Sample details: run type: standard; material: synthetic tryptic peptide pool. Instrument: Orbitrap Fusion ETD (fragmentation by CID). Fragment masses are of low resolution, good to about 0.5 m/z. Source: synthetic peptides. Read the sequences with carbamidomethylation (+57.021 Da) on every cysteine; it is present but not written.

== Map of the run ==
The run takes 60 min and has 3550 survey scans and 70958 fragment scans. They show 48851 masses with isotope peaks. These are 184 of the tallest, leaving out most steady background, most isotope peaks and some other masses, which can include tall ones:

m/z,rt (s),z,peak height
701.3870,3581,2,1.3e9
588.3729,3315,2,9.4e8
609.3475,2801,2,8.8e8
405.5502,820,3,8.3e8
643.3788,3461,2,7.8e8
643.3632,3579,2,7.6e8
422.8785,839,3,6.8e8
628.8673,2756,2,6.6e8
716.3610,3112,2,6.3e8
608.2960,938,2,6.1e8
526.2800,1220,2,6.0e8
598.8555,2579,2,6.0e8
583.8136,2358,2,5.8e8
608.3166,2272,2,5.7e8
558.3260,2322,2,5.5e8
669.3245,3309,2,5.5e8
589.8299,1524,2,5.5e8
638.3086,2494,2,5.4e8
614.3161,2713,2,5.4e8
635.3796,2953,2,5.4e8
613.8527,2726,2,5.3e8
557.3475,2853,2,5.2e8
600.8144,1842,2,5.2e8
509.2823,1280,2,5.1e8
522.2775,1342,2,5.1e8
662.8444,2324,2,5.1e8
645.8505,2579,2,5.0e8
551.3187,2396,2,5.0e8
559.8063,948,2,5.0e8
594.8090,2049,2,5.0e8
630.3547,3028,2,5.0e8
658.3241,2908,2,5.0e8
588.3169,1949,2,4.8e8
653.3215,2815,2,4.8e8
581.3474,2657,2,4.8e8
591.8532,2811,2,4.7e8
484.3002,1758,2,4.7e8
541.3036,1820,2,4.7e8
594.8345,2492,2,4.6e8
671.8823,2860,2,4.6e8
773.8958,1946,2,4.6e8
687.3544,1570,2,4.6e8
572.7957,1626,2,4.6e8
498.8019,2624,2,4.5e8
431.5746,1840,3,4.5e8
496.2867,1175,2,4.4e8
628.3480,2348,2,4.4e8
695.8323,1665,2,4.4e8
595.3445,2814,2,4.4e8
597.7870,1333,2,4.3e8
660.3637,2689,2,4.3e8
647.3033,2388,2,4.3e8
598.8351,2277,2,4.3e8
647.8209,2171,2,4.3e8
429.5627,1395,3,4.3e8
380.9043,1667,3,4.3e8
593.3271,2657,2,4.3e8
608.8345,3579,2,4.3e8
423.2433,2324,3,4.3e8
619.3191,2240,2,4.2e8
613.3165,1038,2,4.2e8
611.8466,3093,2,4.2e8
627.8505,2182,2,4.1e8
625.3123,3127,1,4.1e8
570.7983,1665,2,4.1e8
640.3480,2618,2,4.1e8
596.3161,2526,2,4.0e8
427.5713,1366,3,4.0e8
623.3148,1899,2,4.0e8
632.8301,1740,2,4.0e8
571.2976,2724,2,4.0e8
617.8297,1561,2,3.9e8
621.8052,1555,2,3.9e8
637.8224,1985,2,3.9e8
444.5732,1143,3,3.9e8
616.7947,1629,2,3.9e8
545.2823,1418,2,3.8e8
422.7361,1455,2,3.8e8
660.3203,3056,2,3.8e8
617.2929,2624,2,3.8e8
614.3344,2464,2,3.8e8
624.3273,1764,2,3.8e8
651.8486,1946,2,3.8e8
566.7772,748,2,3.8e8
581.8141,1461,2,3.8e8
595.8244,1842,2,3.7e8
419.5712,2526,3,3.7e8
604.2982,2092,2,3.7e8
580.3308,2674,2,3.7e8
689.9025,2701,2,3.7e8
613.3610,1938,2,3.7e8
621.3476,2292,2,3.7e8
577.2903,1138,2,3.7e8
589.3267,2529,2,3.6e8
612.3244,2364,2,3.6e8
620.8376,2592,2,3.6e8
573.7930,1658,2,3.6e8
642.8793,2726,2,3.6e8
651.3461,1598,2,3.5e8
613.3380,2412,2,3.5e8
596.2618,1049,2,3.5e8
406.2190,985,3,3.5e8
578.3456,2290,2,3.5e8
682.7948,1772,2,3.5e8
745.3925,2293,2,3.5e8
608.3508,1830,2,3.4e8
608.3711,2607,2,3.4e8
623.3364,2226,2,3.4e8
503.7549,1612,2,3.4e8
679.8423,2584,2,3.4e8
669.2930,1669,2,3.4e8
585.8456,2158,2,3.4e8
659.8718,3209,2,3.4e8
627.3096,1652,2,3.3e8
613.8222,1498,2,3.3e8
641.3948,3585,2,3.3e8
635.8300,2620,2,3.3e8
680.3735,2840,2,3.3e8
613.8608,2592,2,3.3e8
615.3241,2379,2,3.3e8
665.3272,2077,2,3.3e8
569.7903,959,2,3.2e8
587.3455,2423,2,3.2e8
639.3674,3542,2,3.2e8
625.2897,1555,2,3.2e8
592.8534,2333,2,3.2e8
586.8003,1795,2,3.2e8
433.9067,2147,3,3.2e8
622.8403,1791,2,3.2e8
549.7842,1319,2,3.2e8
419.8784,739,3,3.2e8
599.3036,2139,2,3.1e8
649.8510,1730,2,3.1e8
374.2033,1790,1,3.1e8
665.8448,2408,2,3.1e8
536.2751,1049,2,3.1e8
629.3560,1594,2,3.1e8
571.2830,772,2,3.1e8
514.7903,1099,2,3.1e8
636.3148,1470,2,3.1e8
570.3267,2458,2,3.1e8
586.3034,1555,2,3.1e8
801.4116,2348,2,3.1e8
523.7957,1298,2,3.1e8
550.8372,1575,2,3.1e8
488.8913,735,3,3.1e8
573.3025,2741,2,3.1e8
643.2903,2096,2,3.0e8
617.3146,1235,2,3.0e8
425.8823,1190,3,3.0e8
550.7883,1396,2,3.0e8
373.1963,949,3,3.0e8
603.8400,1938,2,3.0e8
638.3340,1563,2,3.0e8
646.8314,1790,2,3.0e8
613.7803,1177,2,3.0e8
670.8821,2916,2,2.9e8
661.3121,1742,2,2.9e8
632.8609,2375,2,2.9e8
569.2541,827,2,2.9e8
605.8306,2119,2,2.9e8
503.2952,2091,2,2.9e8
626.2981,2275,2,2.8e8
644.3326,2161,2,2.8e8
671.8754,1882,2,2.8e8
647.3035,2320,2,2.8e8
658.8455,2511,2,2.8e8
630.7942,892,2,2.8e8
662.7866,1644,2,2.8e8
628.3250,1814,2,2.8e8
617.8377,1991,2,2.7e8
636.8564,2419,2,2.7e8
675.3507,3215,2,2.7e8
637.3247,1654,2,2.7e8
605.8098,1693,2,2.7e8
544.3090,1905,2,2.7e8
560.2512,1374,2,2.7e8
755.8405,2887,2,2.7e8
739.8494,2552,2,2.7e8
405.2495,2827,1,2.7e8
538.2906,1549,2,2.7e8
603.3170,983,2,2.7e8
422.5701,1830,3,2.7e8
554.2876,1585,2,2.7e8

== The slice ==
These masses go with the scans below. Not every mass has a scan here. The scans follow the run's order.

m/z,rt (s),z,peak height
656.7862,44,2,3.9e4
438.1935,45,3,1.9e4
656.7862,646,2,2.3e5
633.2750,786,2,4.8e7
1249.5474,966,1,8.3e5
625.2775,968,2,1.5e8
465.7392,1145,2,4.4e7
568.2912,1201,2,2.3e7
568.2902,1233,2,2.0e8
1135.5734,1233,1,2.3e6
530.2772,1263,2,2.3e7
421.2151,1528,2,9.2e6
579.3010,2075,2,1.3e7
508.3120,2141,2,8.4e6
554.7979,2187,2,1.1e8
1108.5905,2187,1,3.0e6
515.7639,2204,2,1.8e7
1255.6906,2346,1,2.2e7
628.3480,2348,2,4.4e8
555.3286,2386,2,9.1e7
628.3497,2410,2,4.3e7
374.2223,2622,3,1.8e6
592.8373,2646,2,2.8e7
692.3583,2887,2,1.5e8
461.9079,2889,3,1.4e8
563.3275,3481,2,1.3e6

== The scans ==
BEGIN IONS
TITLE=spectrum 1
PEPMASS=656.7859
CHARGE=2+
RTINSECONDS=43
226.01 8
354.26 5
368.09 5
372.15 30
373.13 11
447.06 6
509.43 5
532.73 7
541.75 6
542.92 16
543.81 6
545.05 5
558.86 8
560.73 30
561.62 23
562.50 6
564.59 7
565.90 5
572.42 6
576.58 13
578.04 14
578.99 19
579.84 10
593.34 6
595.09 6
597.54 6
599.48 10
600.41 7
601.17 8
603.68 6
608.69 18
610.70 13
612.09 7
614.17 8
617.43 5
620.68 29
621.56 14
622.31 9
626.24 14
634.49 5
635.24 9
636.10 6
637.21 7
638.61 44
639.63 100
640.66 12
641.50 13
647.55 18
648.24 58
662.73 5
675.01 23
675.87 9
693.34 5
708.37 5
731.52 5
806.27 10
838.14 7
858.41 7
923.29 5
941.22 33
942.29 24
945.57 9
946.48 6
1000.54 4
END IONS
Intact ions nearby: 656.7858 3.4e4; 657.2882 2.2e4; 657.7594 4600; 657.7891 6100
Assignments: 372.15: y3+; 858.41: y7+; 945.57: y8+; 541.75: y9++; 599.48: y10++; 368.09: b3+; 941.22: b8+; 354.26: y3-H2O+; 923.29: b8-H2O+; 648.24: prec-H2O++; 942.29: b8+ isotope; 946.48: y8+ isotope
Call: DDHSEELDPQK (99%)

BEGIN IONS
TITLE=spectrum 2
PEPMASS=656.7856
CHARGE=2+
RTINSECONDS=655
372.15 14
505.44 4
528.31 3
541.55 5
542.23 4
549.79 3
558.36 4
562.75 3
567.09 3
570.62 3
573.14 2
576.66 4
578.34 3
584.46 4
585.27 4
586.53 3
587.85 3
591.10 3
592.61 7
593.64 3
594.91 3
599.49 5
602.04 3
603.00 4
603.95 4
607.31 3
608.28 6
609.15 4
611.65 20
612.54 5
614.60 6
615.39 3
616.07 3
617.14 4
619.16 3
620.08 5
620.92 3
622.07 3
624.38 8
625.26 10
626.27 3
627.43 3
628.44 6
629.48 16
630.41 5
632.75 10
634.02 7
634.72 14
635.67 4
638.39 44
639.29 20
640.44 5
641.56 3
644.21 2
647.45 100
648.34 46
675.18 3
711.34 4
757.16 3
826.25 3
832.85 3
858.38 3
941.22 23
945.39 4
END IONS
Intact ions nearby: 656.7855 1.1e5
Same precursor as scan 1, but 10 min later. Shared peaks include scan 1's b8+, y3+, y7+ and y8+.
Assignments: 372.15: y3+; 858.38: y7+; 945.39: y8+; 826.25: b7+; 941.22: b8+; 711.34: y6-H2O+; 647.45: prec-H2O++
Call: DDHSEELDPQK (99%)

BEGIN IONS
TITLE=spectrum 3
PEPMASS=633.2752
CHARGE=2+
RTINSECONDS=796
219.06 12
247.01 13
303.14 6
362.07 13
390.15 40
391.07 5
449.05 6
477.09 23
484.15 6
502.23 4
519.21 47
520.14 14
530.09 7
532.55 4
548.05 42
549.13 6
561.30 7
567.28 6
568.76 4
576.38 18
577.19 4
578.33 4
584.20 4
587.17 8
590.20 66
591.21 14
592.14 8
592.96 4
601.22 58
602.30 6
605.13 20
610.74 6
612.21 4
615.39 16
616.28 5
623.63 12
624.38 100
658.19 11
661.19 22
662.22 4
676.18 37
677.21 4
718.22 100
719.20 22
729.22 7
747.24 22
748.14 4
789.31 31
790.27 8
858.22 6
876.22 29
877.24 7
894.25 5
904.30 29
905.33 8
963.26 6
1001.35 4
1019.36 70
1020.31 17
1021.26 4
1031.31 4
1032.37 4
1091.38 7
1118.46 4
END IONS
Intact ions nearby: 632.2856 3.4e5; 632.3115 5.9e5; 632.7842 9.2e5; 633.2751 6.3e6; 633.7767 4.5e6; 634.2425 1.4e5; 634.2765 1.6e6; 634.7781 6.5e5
Assignments: 303.14: y2+; 390.15: y3+; 519.21: y4+; 590.20: y5+; 661.19: y6+; 718.22: y7+; 789.31: y8+; 904.30: y9+; 1019.36: y10+; 1118.46: y11+; 247.01: b2+; 362.07: b3+; 477.09: b4+; 548.05: b5+; 605.13: b6+; 676.18: b7+; 747.24: b8+; 876.22: b9+; 963.26: b10+; 1091.38: b11+; 502.23: y4-NH3+; 1001.35: y10-H2O+; 530.09: b5-H2O+; 587.17: b6-H2O+; 658.19: b7-H2O+; 729.22: b8-H2O+; 858.22: b9-H2O+; 219.06: a2+; 449.05: a4+; 624.38: prec-H2O++; 391.07: y3+ isotope; 549.13: b5+ isotope; 591.21: y5+ isotope; 662.22: y6+ isotope; 677.21: b7+ isotope; 719.20: y7+ isotope; 748.14: b8+ isotope; 790.27: y8+ isotope; 877.24: b9+ isotope; 905.33: y9+ isotope; 1020.31: y10+ isotope
Call: M[Oxidation]VDDAGAAESQR (99%)

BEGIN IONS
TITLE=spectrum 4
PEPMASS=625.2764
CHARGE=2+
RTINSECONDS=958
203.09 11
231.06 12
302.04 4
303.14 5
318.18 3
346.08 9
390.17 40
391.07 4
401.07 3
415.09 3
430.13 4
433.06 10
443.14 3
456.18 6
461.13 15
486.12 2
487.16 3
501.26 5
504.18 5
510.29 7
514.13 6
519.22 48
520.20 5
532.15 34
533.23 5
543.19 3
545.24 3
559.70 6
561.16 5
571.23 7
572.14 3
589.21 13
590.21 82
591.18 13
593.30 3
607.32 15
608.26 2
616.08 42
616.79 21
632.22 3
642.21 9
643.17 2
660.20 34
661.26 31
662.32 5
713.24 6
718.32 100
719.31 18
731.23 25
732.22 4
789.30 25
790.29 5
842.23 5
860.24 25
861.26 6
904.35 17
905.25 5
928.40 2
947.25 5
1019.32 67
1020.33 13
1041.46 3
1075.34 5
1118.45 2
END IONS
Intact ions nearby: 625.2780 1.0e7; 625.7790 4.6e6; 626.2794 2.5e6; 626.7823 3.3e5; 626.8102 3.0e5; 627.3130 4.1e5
Compared with scan 3, the neutral mass is about 16.00 Da lighter. Shared peaks include scan 3's y4+, y5+, y6+, y7+, y8+, y9+, y10+ and y11+. Shifted by that mass: scan 3's b2+ to 231.06, b3+ to 346.08, b4+ to 461.13, b5+ to 532.15, b6+ to 589.21.
Assignments: 303.14: y2+; 390.17: y3+; 519.22: y4+; 590.21: y5+; 661.26: y6+; 718.32: y7+; 789.30: y8+; 904.35: y9+; 1019.32: y10+; 510.29: y10++; 1118.45: y11+; 559.70: y11++; 231.06: b2+; 346.08: b3+; 461.13: b4+; 532.15: b5+; 589.21: b6+; 660.20: b7+; 731.23: b8+; 860.24: b9+; 947.25: b10+; 1075.34: b11+; 443.14: b4-H2O+; 514.13: b5-H2O+; 571.23: b6-H2O+; 642.21: b7-H2O+; 713.24: b8-H2O+; 842.23: b9-H2O+; 203.09: a2+; 318.18: a3+; 433.06: a4+; 504.18: a5+; 561.16: a6+; 632.22: a7+; 616.08: prec-H2O++; 391.07: y3+ isotope; 520.20: y4+ isotope; 533.23: b5+ isotope; 591.18: y5+ isotope; 662.32: y6+ isotope; 719.31: y7+ isotope; 732.22: b8+ isotope; 790.29: y8+ isotope; 861.26: b9+ isotope; 905.25: y9+ isotope; 1020.33: y10+ isotope
Call: MVDDAGAAESQR (99%)

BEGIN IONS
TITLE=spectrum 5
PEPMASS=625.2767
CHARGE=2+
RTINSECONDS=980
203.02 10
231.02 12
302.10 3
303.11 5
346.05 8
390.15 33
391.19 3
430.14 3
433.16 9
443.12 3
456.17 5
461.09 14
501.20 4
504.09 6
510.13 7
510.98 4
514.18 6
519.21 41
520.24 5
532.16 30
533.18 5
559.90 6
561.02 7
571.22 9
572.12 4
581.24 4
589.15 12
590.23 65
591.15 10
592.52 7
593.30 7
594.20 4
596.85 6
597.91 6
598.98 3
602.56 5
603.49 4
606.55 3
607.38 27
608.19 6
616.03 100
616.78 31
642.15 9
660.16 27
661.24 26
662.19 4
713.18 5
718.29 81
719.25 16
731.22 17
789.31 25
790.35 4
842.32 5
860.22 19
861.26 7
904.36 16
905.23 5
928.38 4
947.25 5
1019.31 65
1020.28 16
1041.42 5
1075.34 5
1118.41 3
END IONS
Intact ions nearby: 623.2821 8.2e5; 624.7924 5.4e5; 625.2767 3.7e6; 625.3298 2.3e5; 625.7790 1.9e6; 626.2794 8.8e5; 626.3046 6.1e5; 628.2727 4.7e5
Same precursor as scan 4 and at about the same time. Recurring here: scan 4's y5+, y6+, y7+, y8+, y9+, y10+, y10++ and y11+.
Assignments: 303.11: y2+; 390.15: y3+; 519.21: y4+; 590.23: y5+; 661.24: y6+; 718.29: y7+; 789.31: y8+; 904.36: y9+; 1019.31: y10+; 510.13: y10++; 1118.41: y11+; 231.02: b2+; 346.05: b3+; 461.09: b4+; 532.16: b5+; 589.15: b6+; 660.16: b7+; 731.22: b8+; 860.22: b9+; 947.25: b10+; 1075.34: b11+; 443.12: b4-H2O+; 514.18: b5-H2O+; 571.22: b6-H2O+; 642.15: b7-H2O+; 713.18: b8-H2O+; 842.32: b9-H2O+; 203.02: a2+; 433.16: a4+; 504.09: a5+; 616.03: prec-H2O++; 391.19: y3+ isotope; 520.24: y4+ isotope; 533.18: b5+ isotope; 591.15: y5+ isotope; 662.19: y6+ isotope; 719.25: y7+ isotope; 790.35: y8+ isotope; 861.26: b9+ isotope; 905.23: y9+ isotope; 1020.28: y10+ isotope
Call: MVDDAGAAESQR (99%)

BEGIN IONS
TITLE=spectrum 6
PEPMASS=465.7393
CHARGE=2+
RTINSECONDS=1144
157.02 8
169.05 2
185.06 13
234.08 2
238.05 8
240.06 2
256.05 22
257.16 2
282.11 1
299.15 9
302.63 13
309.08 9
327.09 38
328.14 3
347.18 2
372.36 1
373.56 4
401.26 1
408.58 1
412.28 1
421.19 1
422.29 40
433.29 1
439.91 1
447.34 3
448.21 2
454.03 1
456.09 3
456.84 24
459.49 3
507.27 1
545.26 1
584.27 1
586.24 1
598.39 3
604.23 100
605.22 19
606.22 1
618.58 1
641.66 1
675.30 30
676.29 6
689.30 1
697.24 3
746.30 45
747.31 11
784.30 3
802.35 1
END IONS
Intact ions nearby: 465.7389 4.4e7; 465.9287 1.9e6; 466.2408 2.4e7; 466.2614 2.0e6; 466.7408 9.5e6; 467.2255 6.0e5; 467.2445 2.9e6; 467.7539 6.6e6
Assignments: 234.08: y2+; 604.23: y5+; 302.63: y5++; 675.30: y6+; 746.30: y7+; 373.56: y7++; 422.29: y8++; 185.06: b2+; 256.05: b3+; 327.09: b4+; 697.24: b7+; 784.30: b8+; 238.05: b3-H2O+; 309.08: b4-H2O+; 157.02: a2+; 299.15: a4+; 456.84: prec-H2O++; 605.22: y5+ isotope; 676.29: y6+ isotope; 747.31: y7+ isotope
Call: SPAAPCLSK (99%)

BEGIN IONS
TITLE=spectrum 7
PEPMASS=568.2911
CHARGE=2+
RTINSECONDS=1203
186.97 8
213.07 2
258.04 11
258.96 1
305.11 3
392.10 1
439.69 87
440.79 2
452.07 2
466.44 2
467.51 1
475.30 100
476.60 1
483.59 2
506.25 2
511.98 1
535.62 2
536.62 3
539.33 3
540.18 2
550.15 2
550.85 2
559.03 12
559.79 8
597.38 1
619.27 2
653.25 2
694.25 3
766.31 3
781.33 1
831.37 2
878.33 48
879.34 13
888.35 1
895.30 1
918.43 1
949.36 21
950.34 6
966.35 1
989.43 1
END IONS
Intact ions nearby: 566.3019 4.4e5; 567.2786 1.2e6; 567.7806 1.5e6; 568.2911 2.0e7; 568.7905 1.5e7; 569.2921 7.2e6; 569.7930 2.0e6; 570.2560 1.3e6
Assignments: 305.11: y3+; 539.33: y5+; 653.25: y6+; 878.33: y8+; 439.69: y8++; 949.36: y9+; 475.30: y9++; 186.97: b2+; 258.04: b3+; 831.37: b8+; 989.43: b10+; 559.03: prec-H2O++; 879.34: y8+ isotope; 950.34: y9+ isotope
Call: SVAPQNSFSAK (99%)

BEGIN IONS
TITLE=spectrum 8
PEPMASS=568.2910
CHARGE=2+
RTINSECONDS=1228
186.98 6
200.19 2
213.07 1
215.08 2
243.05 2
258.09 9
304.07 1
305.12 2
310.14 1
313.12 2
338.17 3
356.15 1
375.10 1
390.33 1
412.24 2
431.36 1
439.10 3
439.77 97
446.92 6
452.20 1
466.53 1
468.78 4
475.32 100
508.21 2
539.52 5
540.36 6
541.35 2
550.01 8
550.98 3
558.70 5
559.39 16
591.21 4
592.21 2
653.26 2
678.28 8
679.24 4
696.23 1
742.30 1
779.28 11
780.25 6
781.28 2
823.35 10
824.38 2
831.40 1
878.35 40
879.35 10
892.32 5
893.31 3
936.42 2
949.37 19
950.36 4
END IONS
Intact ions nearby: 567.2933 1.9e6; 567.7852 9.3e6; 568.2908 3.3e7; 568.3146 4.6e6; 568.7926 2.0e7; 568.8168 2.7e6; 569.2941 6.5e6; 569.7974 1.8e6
The same precursor as scan 7 and at about the same time. Recurring here: scan 7's b2+, b3+, y3+, y6+, y8+, y8++, y9+ and y9++.
Assignments: 305.12: y3+; 452.20: y4+; 653.26: y6+; 878.35: y8+; 439.77: y8++; 949.37: y9+; 475.32: y9++; 186.98: b2+; 258.09: b3+; 559.39: prec-H2O++; 879.35: y8+ isotope; 950.36: y9+ isotope
Call: SVAPQNSFSAK (99%)

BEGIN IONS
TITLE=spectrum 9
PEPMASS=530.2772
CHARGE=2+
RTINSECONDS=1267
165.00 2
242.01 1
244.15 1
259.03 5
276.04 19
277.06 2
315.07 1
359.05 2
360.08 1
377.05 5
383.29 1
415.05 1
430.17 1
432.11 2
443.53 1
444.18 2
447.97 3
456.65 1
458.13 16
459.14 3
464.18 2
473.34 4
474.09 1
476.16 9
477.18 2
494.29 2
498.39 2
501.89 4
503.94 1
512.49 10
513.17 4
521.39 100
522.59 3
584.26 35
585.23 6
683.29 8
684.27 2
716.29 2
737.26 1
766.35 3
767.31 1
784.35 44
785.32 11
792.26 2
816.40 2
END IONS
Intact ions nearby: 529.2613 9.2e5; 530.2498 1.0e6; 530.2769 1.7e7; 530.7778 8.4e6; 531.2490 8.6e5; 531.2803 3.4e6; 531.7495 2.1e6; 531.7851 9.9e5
Assignments: 584.26: y5+; 683.29: y6+; 784.35: y7+; 276.04: b2+; 377.05: b3+; 476.16: b4+; 766.35: y7-H2O+; 259.03: b2-NH3+; 458.13: b4-H2O+; 521.39: prec-H2O++; 477.18: b4+ isotope; 585.23: y5+ isotope; 785.32: y7+ isotope
Call: FQTVPENPK (99%)

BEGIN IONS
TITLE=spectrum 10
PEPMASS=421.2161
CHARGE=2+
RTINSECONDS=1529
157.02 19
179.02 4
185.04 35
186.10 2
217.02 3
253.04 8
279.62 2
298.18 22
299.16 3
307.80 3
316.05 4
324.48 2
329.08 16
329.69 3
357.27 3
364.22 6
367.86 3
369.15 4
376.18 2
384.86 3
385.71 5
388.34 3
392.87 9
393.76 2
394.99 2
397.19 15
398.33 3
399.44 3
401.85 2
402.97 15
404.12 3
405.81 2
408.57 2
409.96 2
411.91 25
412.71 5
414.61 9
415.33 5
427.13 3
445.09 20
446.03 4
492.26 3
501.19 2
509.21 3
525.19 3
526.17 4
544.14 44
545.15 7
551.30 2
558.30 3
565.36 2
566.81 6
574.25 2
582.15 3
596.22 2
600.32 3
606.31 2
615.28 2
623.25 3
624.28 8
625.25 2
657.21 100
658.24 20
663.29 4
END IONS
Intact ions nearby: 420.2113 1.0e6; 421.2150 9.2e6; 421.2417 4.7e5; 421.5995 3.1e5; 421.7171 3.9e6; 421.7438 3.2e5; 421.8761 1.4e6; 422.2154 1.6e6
Assignments: 179.02: y1+; 316.05: y2+; 445.09: y3+; 544.14: y4+; 657.21: y5+; 329.08: y5++; 185.04: b2+; 298.18: b3+; 397.19: b4+; 663.29: b6+; 157.02: a2+; 411.91: prec-H2O++; 398.33: b4+ isotope; 446.03: y3+ isotope; 545.15: y4+ isotope; 658.24: y5+ isotope
Call: ALLVEHC (99%)

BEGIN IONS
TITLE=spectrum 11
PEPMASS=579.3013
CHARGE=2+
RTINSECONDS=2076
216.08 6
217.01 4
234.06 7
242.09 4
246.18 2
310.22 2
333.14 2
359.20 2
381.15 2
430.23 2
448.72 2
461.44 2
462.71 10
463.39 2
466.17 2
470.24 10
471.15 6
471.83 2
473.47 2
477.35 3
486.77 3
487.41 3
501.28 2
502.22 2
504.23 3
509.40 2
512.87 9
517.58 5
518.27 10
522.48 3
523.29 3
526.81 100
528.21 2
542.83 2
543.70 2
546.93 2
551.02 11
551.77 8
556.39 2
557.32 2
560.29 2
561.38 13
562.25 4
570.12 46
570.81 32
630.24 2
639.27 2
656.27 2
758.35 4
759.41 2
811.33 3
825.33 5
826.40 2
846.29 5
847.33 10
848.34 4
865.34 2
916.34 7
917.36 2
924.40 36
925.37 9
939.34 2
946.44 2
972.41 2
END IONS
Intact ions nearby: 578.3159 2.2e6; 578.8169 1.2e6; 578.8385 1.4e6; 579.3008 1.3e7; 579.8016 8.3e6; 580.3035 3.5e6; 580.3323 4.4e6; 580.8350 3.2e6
Assignments: 234.06: y2+; 333.14: y3+; 656.27: y6+; 916.34: y8+; 242.09: b2+; 639.27: b5+; 825.33: b7+; 924.40: b8+; 462.71: b8++; 526.81: b9++; 216.08: y2-H2O+; 570.12: prec-H2O++; 826.40: b7+ isotope; 917.36: y8+ isotope; 925.37: b8+ isotope
Call: LQFLHDAVQS (99%)

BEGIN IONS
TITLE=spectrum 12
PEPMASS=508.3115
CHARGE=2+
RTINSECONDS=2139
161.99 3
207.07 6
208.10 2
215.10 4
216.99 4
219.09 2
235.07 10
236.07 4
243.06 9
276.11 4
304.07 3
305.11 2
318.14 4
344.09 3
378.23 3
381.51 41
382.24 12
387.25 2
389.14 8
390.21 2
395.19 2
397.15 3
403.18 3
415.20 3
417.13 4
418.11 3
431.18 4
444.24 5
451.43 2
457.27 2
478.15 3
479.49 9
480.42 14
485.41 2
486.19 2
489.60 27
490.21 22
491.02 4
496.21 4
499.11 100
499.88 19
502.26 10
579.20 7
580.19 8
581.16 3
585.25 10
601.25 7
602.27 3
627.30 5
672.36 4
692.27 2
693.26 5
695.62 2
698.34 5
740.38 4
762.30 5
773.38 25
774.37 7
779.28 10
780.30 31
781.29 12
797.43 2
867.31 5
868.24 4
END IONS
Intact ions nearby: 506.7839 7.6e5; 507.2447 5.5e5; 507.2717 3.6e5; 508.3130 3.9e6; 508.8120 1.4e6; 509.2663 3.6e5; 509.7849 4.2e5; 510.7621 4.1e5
Assignments: 276.11: y2+; 389.14: y3+; 502.26: y4+; 601.25: y5+; 672.36: y6+; 773.38: y7+; 243.06: b2+; 344.09: b3+; 415.20: b4+; 627.30: b6+; 740.38: b7+; 397.15: b4-H2O+; 496.21: b5-H2O+; 215.10: a2+; 486.19: a5+; 499.11: prec-H2O++; 390.21: y3+ isotope; 602.27: y5+ isotope; 774.37: y7+ isotope
Call: LETAVLLTR (99%)

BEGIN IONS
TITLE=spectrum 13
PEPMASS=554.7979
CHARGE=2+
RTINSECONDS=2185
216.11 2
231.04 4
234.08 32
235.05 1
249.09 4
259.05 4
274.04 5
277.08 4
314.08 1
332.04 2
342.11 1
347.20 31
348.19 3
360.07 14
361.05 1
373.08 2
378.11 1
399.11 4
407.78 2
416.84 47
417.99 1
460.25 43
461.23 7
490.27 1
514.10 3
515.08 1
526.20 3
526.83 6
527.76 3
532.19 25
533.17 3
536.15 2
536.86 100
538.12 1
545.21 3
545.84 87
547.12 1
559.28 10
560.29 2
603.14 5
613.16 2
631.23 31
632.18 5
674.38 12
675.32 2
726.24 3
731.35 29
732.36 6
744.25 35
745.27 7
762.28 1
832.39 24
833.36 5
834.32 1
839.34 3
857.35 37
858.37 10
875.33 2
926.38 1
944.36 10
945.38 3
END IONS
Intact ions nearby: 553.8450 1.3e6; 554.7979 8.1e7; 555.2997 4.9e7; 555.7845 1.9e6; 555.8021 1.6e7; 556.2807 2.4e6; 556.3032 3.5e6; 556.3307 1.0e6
Assignments: 234.08: y2+; 347.20: y3+; 460.25: y4+; 559.28: y5+; 674.38: y6+; 731.35: y7+; 832.39: y8+; 416.84: y8++; 277.08: b2+; 378.11: b3+; 762.28: b7+; 875.33: b8+; 216.11: y2-H2O+; 259.05: b2-H2O+; 360.07: b3-H2O+; 532.19: b5-H2O+; 631.23: b6-H2O+; 744.25: b7-H2O+; 857.35: b8-H2O+; 944.36: b9-H2O+; 249.09: a2+; 545.84: prec-H2O++; 361.05: b3-H2O+ isotope; 461.23: y4+ isotope; 533.17: b5-H2O+ isotope; 560.29: y5+ isotope; 632.18: b6-H2O+ isotope; 675.32: y6+ isotope; 732.36: y7+ isotope; 745.27: b7-H2O+ isotope; 833.36: y8+ isotope; 858.37: b8-H2O+ isotope; 945.38: b9-H2O+ isotope
Call: EFTGDVLLSK (99%)

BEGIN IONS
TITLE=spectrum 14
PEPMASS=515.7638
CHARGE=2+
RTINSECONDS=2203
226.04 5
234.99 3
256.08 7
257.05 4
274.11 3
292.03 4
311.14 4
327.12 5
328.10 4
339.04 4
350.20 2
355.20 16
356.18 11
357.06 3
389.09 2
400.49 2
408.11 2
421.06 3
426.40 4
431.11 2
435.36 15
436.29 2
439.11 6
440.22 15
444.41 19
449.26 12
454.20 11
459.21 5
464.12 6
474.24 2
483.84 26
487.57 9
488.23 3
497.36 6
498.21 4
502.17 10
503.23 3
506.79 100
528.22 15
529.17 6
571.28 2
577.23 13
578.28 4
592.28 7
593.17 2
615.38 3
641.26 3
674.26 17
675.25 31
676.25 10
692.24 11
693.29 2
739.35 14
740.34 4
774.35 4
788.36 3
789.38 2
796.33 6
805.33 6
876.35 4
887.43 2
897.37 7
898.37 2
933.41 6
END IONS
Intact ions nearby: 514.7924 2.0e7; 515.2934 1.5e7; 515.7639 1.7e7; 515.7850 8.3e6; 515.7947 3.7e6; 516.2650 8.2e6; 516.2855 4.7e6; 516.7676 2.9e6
Assignments: 234.99: y2+; 292.03: y3+; 439.11: y4+; 350.20: b3+; 592.28: b5+; 739.35: b6+; 796.33: b7+; 897.37: b8+; 449.26: b8++; 274.11: y3-H2O+; 421.06: y4-H2O+; 506.79: prec-H2O++; 593.17: b5+ isotope; 740.34: b6+ isotope; 898.37: b8+ isotope
Call: VLHELFGTD (98%)

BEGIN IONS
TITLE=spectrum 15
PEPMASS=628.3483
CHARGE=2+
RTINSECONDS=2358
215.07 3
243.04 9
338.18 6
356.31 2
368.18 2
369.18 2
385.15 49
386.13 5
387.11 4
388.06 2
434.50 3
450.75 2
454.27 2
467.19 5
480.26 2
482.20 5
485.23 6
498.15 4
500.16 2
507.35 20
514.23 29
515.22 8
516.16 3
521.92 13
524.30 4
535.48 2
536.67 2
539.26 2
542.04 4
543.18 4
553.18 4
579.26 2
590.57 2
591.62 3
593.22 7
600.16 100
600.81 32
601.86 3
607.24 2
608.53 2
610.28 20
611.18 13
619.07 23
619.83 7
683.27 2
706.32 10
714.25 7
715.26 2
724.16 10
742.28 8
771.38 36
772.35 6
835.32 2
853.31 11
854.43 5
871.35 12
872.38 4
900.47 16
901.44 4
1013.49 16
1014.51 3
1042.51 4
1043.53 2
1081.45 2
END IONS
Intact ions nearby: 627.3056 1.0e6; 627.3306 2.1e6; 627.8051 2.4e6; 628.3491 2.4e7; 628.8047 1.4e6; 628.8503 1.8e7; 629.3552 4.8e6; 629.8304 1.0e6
Assignments: 385.15: y3+; 514.23: y4+; 771.38: y7+; 900.47: y8+; 450.75: y8++; 1013.49: y9+; 507.35: y9++; 243.04: b2+; 485.23: b4+; 742.28: b7+; 871.35: b8+; 1081.45: b10+; 368.18: y3-NH3+; 610.28: y5-NH3+; 338.18: b3-H2O+; 467.19: b4-H2O+; 853.31: b8-H2O+; 215.07: a2+; 619.07: prec-H2O++; 515.22: y4+ isotope; 772.35: y7+ isotope; 854.43: b8-H2O+ isotope; 872.38: b8+ isotope; 901.44: y8+ isotope; 1014.51: y9+ isotope
Call: EILEGSLEPLR (99%)

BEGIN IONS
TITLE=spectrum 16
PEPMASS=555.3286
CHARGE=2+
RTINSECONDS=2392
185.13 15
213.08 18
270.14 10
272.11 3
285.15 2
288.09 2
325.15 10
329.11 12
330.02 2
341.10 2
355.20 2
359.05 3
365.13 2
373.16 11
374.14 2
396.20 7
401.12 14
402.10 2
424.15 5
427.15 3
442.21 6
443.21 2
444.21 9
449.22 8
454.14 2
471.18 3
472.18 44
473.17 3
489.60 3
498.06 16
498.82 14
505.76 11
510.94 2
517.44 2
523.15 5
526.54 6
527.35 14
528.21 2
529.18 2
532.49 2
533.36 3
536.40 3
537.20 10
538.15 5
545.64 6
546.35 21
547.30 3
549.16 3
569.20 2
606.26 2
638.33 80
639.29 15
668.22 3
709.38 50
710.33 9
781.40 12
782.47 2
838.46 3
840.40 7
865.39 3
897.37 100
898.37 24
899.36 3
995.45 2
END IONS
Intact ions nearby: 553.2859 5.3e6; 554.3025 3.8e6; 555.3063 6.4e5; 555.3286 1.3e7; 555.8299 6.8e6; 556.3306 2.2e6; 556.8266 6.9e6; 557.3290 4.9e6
Assignments: 272.11: y2+; 329.11: y3+; 442.21: y4+; 638.33: y6+; 709.38: y7+; 355.20: y7++; 840.40: y8+; 897.37: y9+; 449.22: y9++; 505.76: y10++; 213.08: b2+; 270.14: b3+; 401.12: b4+; 472.18: b5+; 569.20: b6+; 668.22: b7+; 781.40: b8+; 838.46: b9+; 424.15: y4-H2O+; 454.14: b5-H2O+; 185.13: a2+; 373.16: a4+; 444.21: a5+; 546.35: prec-H2O++; 402.10: b4+ isotope; 443.21: y4+ isotope; 473.17: b5+ isotope; 639.29: y6+ isotope; 710.33: y7+ isotope; 782.47: b8+ isotope; 898.37: y9+ isotope
Call: VLGMAPVLGPR (99%)

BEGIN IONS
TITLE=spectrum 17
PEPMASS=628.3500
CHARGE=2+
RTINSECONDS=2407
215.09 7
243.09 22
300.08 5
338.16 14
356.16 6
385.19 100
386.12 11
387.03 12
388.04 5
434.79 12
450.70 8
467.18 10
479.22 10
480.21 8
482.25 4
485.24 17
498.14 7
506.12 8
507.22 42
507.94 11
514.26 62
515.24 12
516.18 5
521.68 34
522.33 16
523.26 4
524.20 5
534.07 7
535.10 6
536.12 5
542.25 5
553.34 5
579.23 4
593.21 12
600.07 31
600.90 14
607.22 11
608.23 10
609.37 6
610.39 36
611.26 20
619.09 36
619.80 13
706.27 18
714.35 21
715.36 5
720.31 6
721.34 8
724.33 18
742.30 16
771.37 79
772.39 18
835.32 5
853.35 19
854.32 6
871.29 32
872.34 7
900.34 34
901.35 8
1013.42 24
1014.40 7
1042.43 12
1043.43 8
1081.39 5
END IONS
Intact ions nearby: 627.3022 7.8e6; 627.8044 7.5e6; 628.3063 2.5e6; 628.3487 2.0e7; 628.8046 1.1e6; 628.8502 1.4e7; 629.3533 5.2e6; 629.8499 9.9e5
The same precursor as scan 15. The peaks in common include that scan's b10+, y3+, y4+, y7+, y8+, y8++, y9+ and y9++.
Assignments: 385.19: y3+; 514.26: y4+; 714.35: y6+; 771.37: y7+; 900.34: y8+; 450.70: y8++; 1013.42: y9+; 507.22: y9++; 243.09: b2+; 356.16: b3+; 485.24: b4+; 542.25: b5+; 742.30: b7+; 871.29: b8+; 1081.39: b10+; 338.16: b3-H2O+; 467.18: b4-H2O+; 524.20: b5-H2O+; 724.33: b7-H2O+; 853.35: b8-H2O+; 215.09: a2+; 619.09: prec-H2O++; 386.12: y3+ isotope; 515.24: y4+ isotope; 715.36: y6+ isotope; 772.39: y7+ isotope; 854.32: b8-H2O+ isotope; 872.34: b8+ isotope; 901.35: y8+ isotope; 1014.40: y9+ isotope
Call: EILEGSLEPLR (99%)

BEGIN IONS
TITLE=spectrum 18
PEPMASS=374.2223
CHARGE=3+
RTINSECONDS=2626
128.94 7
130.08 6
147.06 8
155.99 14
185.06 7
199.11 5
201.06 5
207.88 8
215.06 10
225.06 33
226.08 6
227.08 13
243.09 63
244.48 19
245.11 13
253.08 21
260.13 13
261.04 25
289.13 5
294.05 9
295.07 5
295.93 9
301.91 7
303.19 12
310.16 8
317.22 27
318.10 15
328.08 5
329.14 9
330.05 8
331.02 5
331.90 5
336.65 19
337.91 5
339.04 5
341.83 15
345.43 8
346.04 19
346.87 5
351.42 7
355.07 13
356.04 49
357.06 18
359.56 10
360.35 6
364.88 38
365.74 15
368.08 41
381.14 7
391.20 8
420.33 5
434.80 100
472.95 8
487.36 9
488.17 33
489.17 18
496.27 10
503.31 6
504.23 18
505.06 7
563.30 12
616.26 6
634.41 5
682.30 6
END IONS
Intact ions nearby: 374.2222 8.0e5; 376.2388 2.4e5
Assignments: 147.06: y1+; 260.13: y2+; 244.48: y4++; 504.23: y8++; 243.09: b2+; 261.04: b4++; 317.22: b5++; 225.06: b2-H2O+; 215.06: a2+; 487.36: y4+ or b8++; 368.08: prec-H2O+++
Call: LEYNLQVLK selected as M+1 (90%)

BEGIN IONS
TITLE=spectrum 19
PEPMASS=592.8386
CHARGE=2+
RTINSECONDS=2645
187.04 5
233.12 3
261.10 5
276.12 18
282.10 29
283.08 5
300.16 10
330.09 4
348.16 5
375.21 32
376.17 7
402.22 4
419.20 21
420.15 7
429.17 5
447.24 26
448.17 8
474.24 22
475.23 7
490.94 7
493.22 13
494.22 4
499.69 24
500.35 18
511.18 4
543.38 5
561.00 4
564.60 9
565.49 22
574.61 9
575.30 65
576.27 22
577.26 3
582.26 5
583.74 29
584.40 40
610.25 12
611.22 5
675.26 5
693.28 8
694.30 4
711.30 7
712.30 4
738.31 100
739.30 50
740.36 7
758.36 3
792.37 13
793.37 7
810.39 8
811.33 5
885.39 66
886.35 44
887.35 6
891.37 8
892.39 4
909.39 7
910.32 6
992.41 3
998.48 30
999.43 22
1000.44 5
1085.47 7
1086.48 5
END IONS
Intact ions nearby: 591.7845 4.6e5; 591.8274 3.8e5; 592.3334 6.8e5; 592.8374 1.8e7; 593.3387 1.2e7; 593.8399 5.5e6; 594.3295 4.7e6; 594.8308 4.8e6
Assignments: 276.12: y2+; 375.21: y3+; 474.24: y4+; 575.30: y5+; 738.31: y6+; 885.39: y7+; 998.48: y8+; 499.69: y8++; 1085.47: y9+; 543.38: y9++; 187.04: b2+; 300.16: b3+; 447.24: b4+; 610.25: b5+; 711.30: b6+; 810.39: b7+; 909.39: b8+; 282.10: b3-H2O+; 429.17: b4-H2O+; 693.28: b6-H2O+; 792.37: b7-H2O+; 891.37: b8-H2O+; 992.41: b9-H2O+; 419.20: a4+; 582.26: a5+; 583.74: prec-H2O++; 376.17: y3+ isotope; 448.17: b4+ isotope; 475.23: y4+ isotope; 576.27: y5+ isotope; 611.22: b5+ isotope; 694.30: b6-H2O+ isotope; 712.30: b6+ isotope; 739.30: y6+ isotope; 793.37: b7-H2O+ isotope; 811.33: b7+ isotope; 886.35: y7+ isotope; 892.39: b8-H2O+ isotope; 999.43: y8+ isotope; 1086.48: y9+ isotope
Call: VSLFYTVVTR (99%)

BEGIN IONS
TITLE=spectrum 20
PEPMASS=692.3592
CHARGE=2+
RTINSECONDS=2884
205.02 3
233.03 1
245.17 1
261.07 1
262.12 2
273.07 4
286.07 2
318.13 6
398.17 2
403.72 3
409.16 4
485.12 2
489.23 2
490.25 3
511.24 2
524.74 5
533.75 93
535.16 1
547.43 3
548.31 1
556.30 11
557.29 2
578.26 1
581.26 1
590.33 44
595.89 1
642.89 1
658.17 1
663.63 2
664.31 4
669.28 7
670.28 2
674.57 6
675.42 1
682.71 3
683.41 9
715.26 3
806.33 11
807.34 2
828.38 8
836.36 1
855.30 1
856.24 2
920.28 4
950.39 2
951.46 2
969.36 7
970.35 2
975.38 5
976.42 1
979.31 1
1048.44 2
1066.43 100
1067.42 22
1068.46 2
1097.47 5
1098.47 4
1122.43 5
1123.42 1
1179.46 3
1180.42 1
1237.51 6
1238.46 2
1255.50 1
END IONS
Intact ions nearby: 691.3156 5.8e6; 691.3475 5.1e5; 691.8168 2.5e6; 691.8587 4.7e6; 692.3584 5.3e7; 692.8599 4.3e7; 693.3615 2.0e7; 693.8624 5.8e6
Assignments: 409.16: y3+; 556.30: y4+; 669.28: y5+; 806.33: y6+; 403.72: y6++; 969.36: y7+; 1066.43: y8+; 533.75: y8++; 1179.46: y9+; 590.33: y9++; 205.02: b2+; 318.13: b3+; 578.26: b5+; 715.26: b6+; 828.38: b7+; 975.38: b8+; 1122.43: b9+; 1237.51: b10+; 1048.44: y8-H2O+; 524.74: y8-H2O++; 683.41: prec-H2O++; 557.29: y4+ isotope; 670.28: y5+ isotope; 807.34: y6+ isotope; 970.35: y7+ isotope; 976.42: b8+ isotope; 1067.42: y8+ isotope; 1123.42: b9+ isotope; 1180.42: y9+ isotope; 1238.46: b10+ isotope
Call: GFLPYHIFFDK (99%)

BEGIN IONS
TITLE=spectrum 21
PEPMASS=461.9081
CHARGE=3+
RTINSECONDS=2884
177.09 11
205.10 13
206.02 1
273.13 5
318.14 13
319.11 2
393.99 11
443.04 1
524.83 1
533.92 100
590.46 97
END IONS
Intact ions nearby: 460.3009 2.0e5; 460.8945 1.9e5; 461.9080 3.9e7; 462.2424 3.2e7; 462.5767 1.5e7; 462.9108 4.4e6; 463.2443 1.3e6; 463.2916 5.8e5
The same neutral mass as scan 20, in a different charge state and at about the same time. Shared peaks include scan 20's b2+, b3+, y8++ and y9++.
Assignments: 533.92: y8++; 590.46: y9++; 393.99: y9+++; 205.10: b2+; 318.14: b3+; 177.09: a2+
Call: GFLPYHIFFDK (60%); or something unlisted (40%)

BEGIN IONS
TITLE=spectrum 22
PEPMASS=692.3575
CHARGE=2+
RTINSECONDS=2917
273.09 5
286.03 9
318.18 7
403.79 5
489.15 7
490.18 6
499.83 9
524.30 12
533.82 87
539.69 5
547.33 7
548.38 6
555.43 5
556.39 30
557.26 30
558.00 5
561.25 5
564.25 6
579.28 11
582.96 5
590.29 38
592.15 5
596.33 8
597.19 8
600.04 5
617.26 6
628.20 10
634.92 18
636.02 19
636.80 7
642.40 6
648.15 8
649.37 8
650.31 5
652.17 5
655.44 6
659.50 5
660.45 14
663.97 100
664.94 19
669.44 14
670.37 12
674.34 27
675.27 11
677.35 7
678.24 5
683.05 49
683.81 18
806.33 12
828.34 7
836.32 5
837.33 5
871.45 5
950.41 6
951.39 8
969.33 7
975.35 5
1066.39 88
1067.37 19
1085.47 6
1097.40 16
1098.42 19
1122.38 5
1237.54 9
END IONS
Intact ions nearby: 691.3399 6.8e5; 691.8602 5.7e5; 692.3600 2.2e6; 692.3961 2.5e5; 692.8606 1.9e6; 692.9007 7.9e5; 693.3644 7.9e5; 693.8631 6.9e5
The same precursor as scan 20. Shared peaks include that scan's y4+, y5+, y6+, y6++, y7+, y8+, y8++ and y9++.
Assignments: 556.39: y4+; 669.44: y5+; 806.33: y6+; 403.79: y6++; 969.33: y7+; 1066.39: y8+; 533.82: y8++; 590.29: y9++; 663.97: y10++; 318.18: b3+; 828.34: b7+; 975.35: b8+; 1122.38: b9+; 1237.54: b10+; 951.39: y7-H2O+; 683.05: prec-H2O++; 1067.37: y8+ isotope
Call: GFLPYHIFFDK (99%)

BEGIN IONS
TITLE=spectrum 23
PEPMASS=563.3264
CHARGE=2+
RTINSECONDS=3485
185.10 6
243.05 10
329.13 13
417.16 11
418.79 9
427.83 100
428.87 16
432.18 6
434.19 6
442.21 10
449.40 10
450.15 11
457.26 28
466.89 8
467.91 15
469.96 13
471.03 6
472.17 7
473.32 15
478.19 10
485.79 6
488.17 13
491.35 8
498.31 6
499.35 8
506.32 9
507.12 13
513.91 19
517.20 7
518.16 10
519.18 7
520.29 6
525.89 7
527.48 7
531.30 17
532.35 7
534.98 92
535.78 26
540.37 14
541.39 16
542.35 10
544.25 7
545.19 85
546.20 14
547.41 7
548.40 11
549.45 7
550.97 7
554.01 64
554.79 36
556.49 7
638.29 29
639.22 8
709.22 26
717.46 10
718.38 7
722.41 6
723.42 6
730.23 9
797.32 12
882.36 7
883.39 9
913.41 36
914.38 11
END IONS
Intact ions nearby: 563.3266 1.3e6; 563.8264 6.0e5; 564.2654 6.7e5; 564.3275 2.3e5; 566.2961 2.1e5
Against scan 16, the neutral mass is about 16.00 Da heavier. The peaks in common include that scan's y3+, y4+, y6+ and y7+. Shifted by that mass, divided by the ion's charge: that scan's b4+ to 417.16, b5+ to 488.17, b8+ to 797.32, y9+ to 913.41, y9++ to 457.26.
Assignments: 329.13: y3+; 442.21: y4+; 541.39: y5+; 638.29: y6+; 709.22: y7+; 913.41: y9+; 457.26: y9++; 513.91: y10++; 417.16: b4+; 488.17: b5+; 797.32: b8+; 185.10: a2+; 554.01: prec-H2O++; 639.22: y6+ isotope; 914.38: y9+ isotope
Call: VLGM[Oxidation]APVLGPR (99%)

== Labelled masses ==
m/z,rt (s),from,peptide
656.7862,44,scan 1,DDHSEELDPQK
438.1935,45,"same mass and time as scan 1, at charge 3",DDHSEELDPQK
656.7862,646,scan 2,DDHSEELDPQK
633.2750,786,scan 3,M[Oxidation]VDDAGAAESQR
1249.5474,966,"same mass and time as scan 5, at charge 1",MVDDAGAAESQR
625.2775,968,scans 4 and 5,MVDDAGAAESQR
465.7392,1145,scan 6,SPAAPCLSK
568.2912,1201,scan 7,SVAPQNSFSAK
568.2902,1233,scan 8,SVAPQNSFSAK
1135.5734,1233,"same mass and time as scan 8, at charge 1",SVAPQNSFSAK
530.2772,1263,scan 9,FQTVPENPK
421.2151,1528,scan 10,ALLVEHC
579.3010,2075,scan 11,LQFLHDAVQS
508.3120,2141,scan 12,LETAVLLTR
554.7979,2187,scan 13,EFTGDVLLSK
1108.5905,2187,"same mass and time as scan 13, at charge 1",EFTGDVLLSK
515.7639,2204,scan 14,VLHELFGTD
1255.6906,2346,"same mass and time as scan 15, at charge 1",EILEGSLEPLR
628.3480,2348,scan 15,EILEGSLEPLR
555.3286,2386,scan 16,VLGMAPVLGPR
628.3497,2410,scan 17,EILEGSLEPLR
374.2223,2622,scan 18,LEYNLQVLK selected as M+1
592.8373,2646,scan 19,VSLFYTVVTR
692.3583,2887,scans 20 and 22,GFLPYHIFFDK
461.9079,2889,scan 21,GFLPYHIFFDK (uncertain)
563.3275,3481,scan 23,VLGM[Oxidation]APVLGPR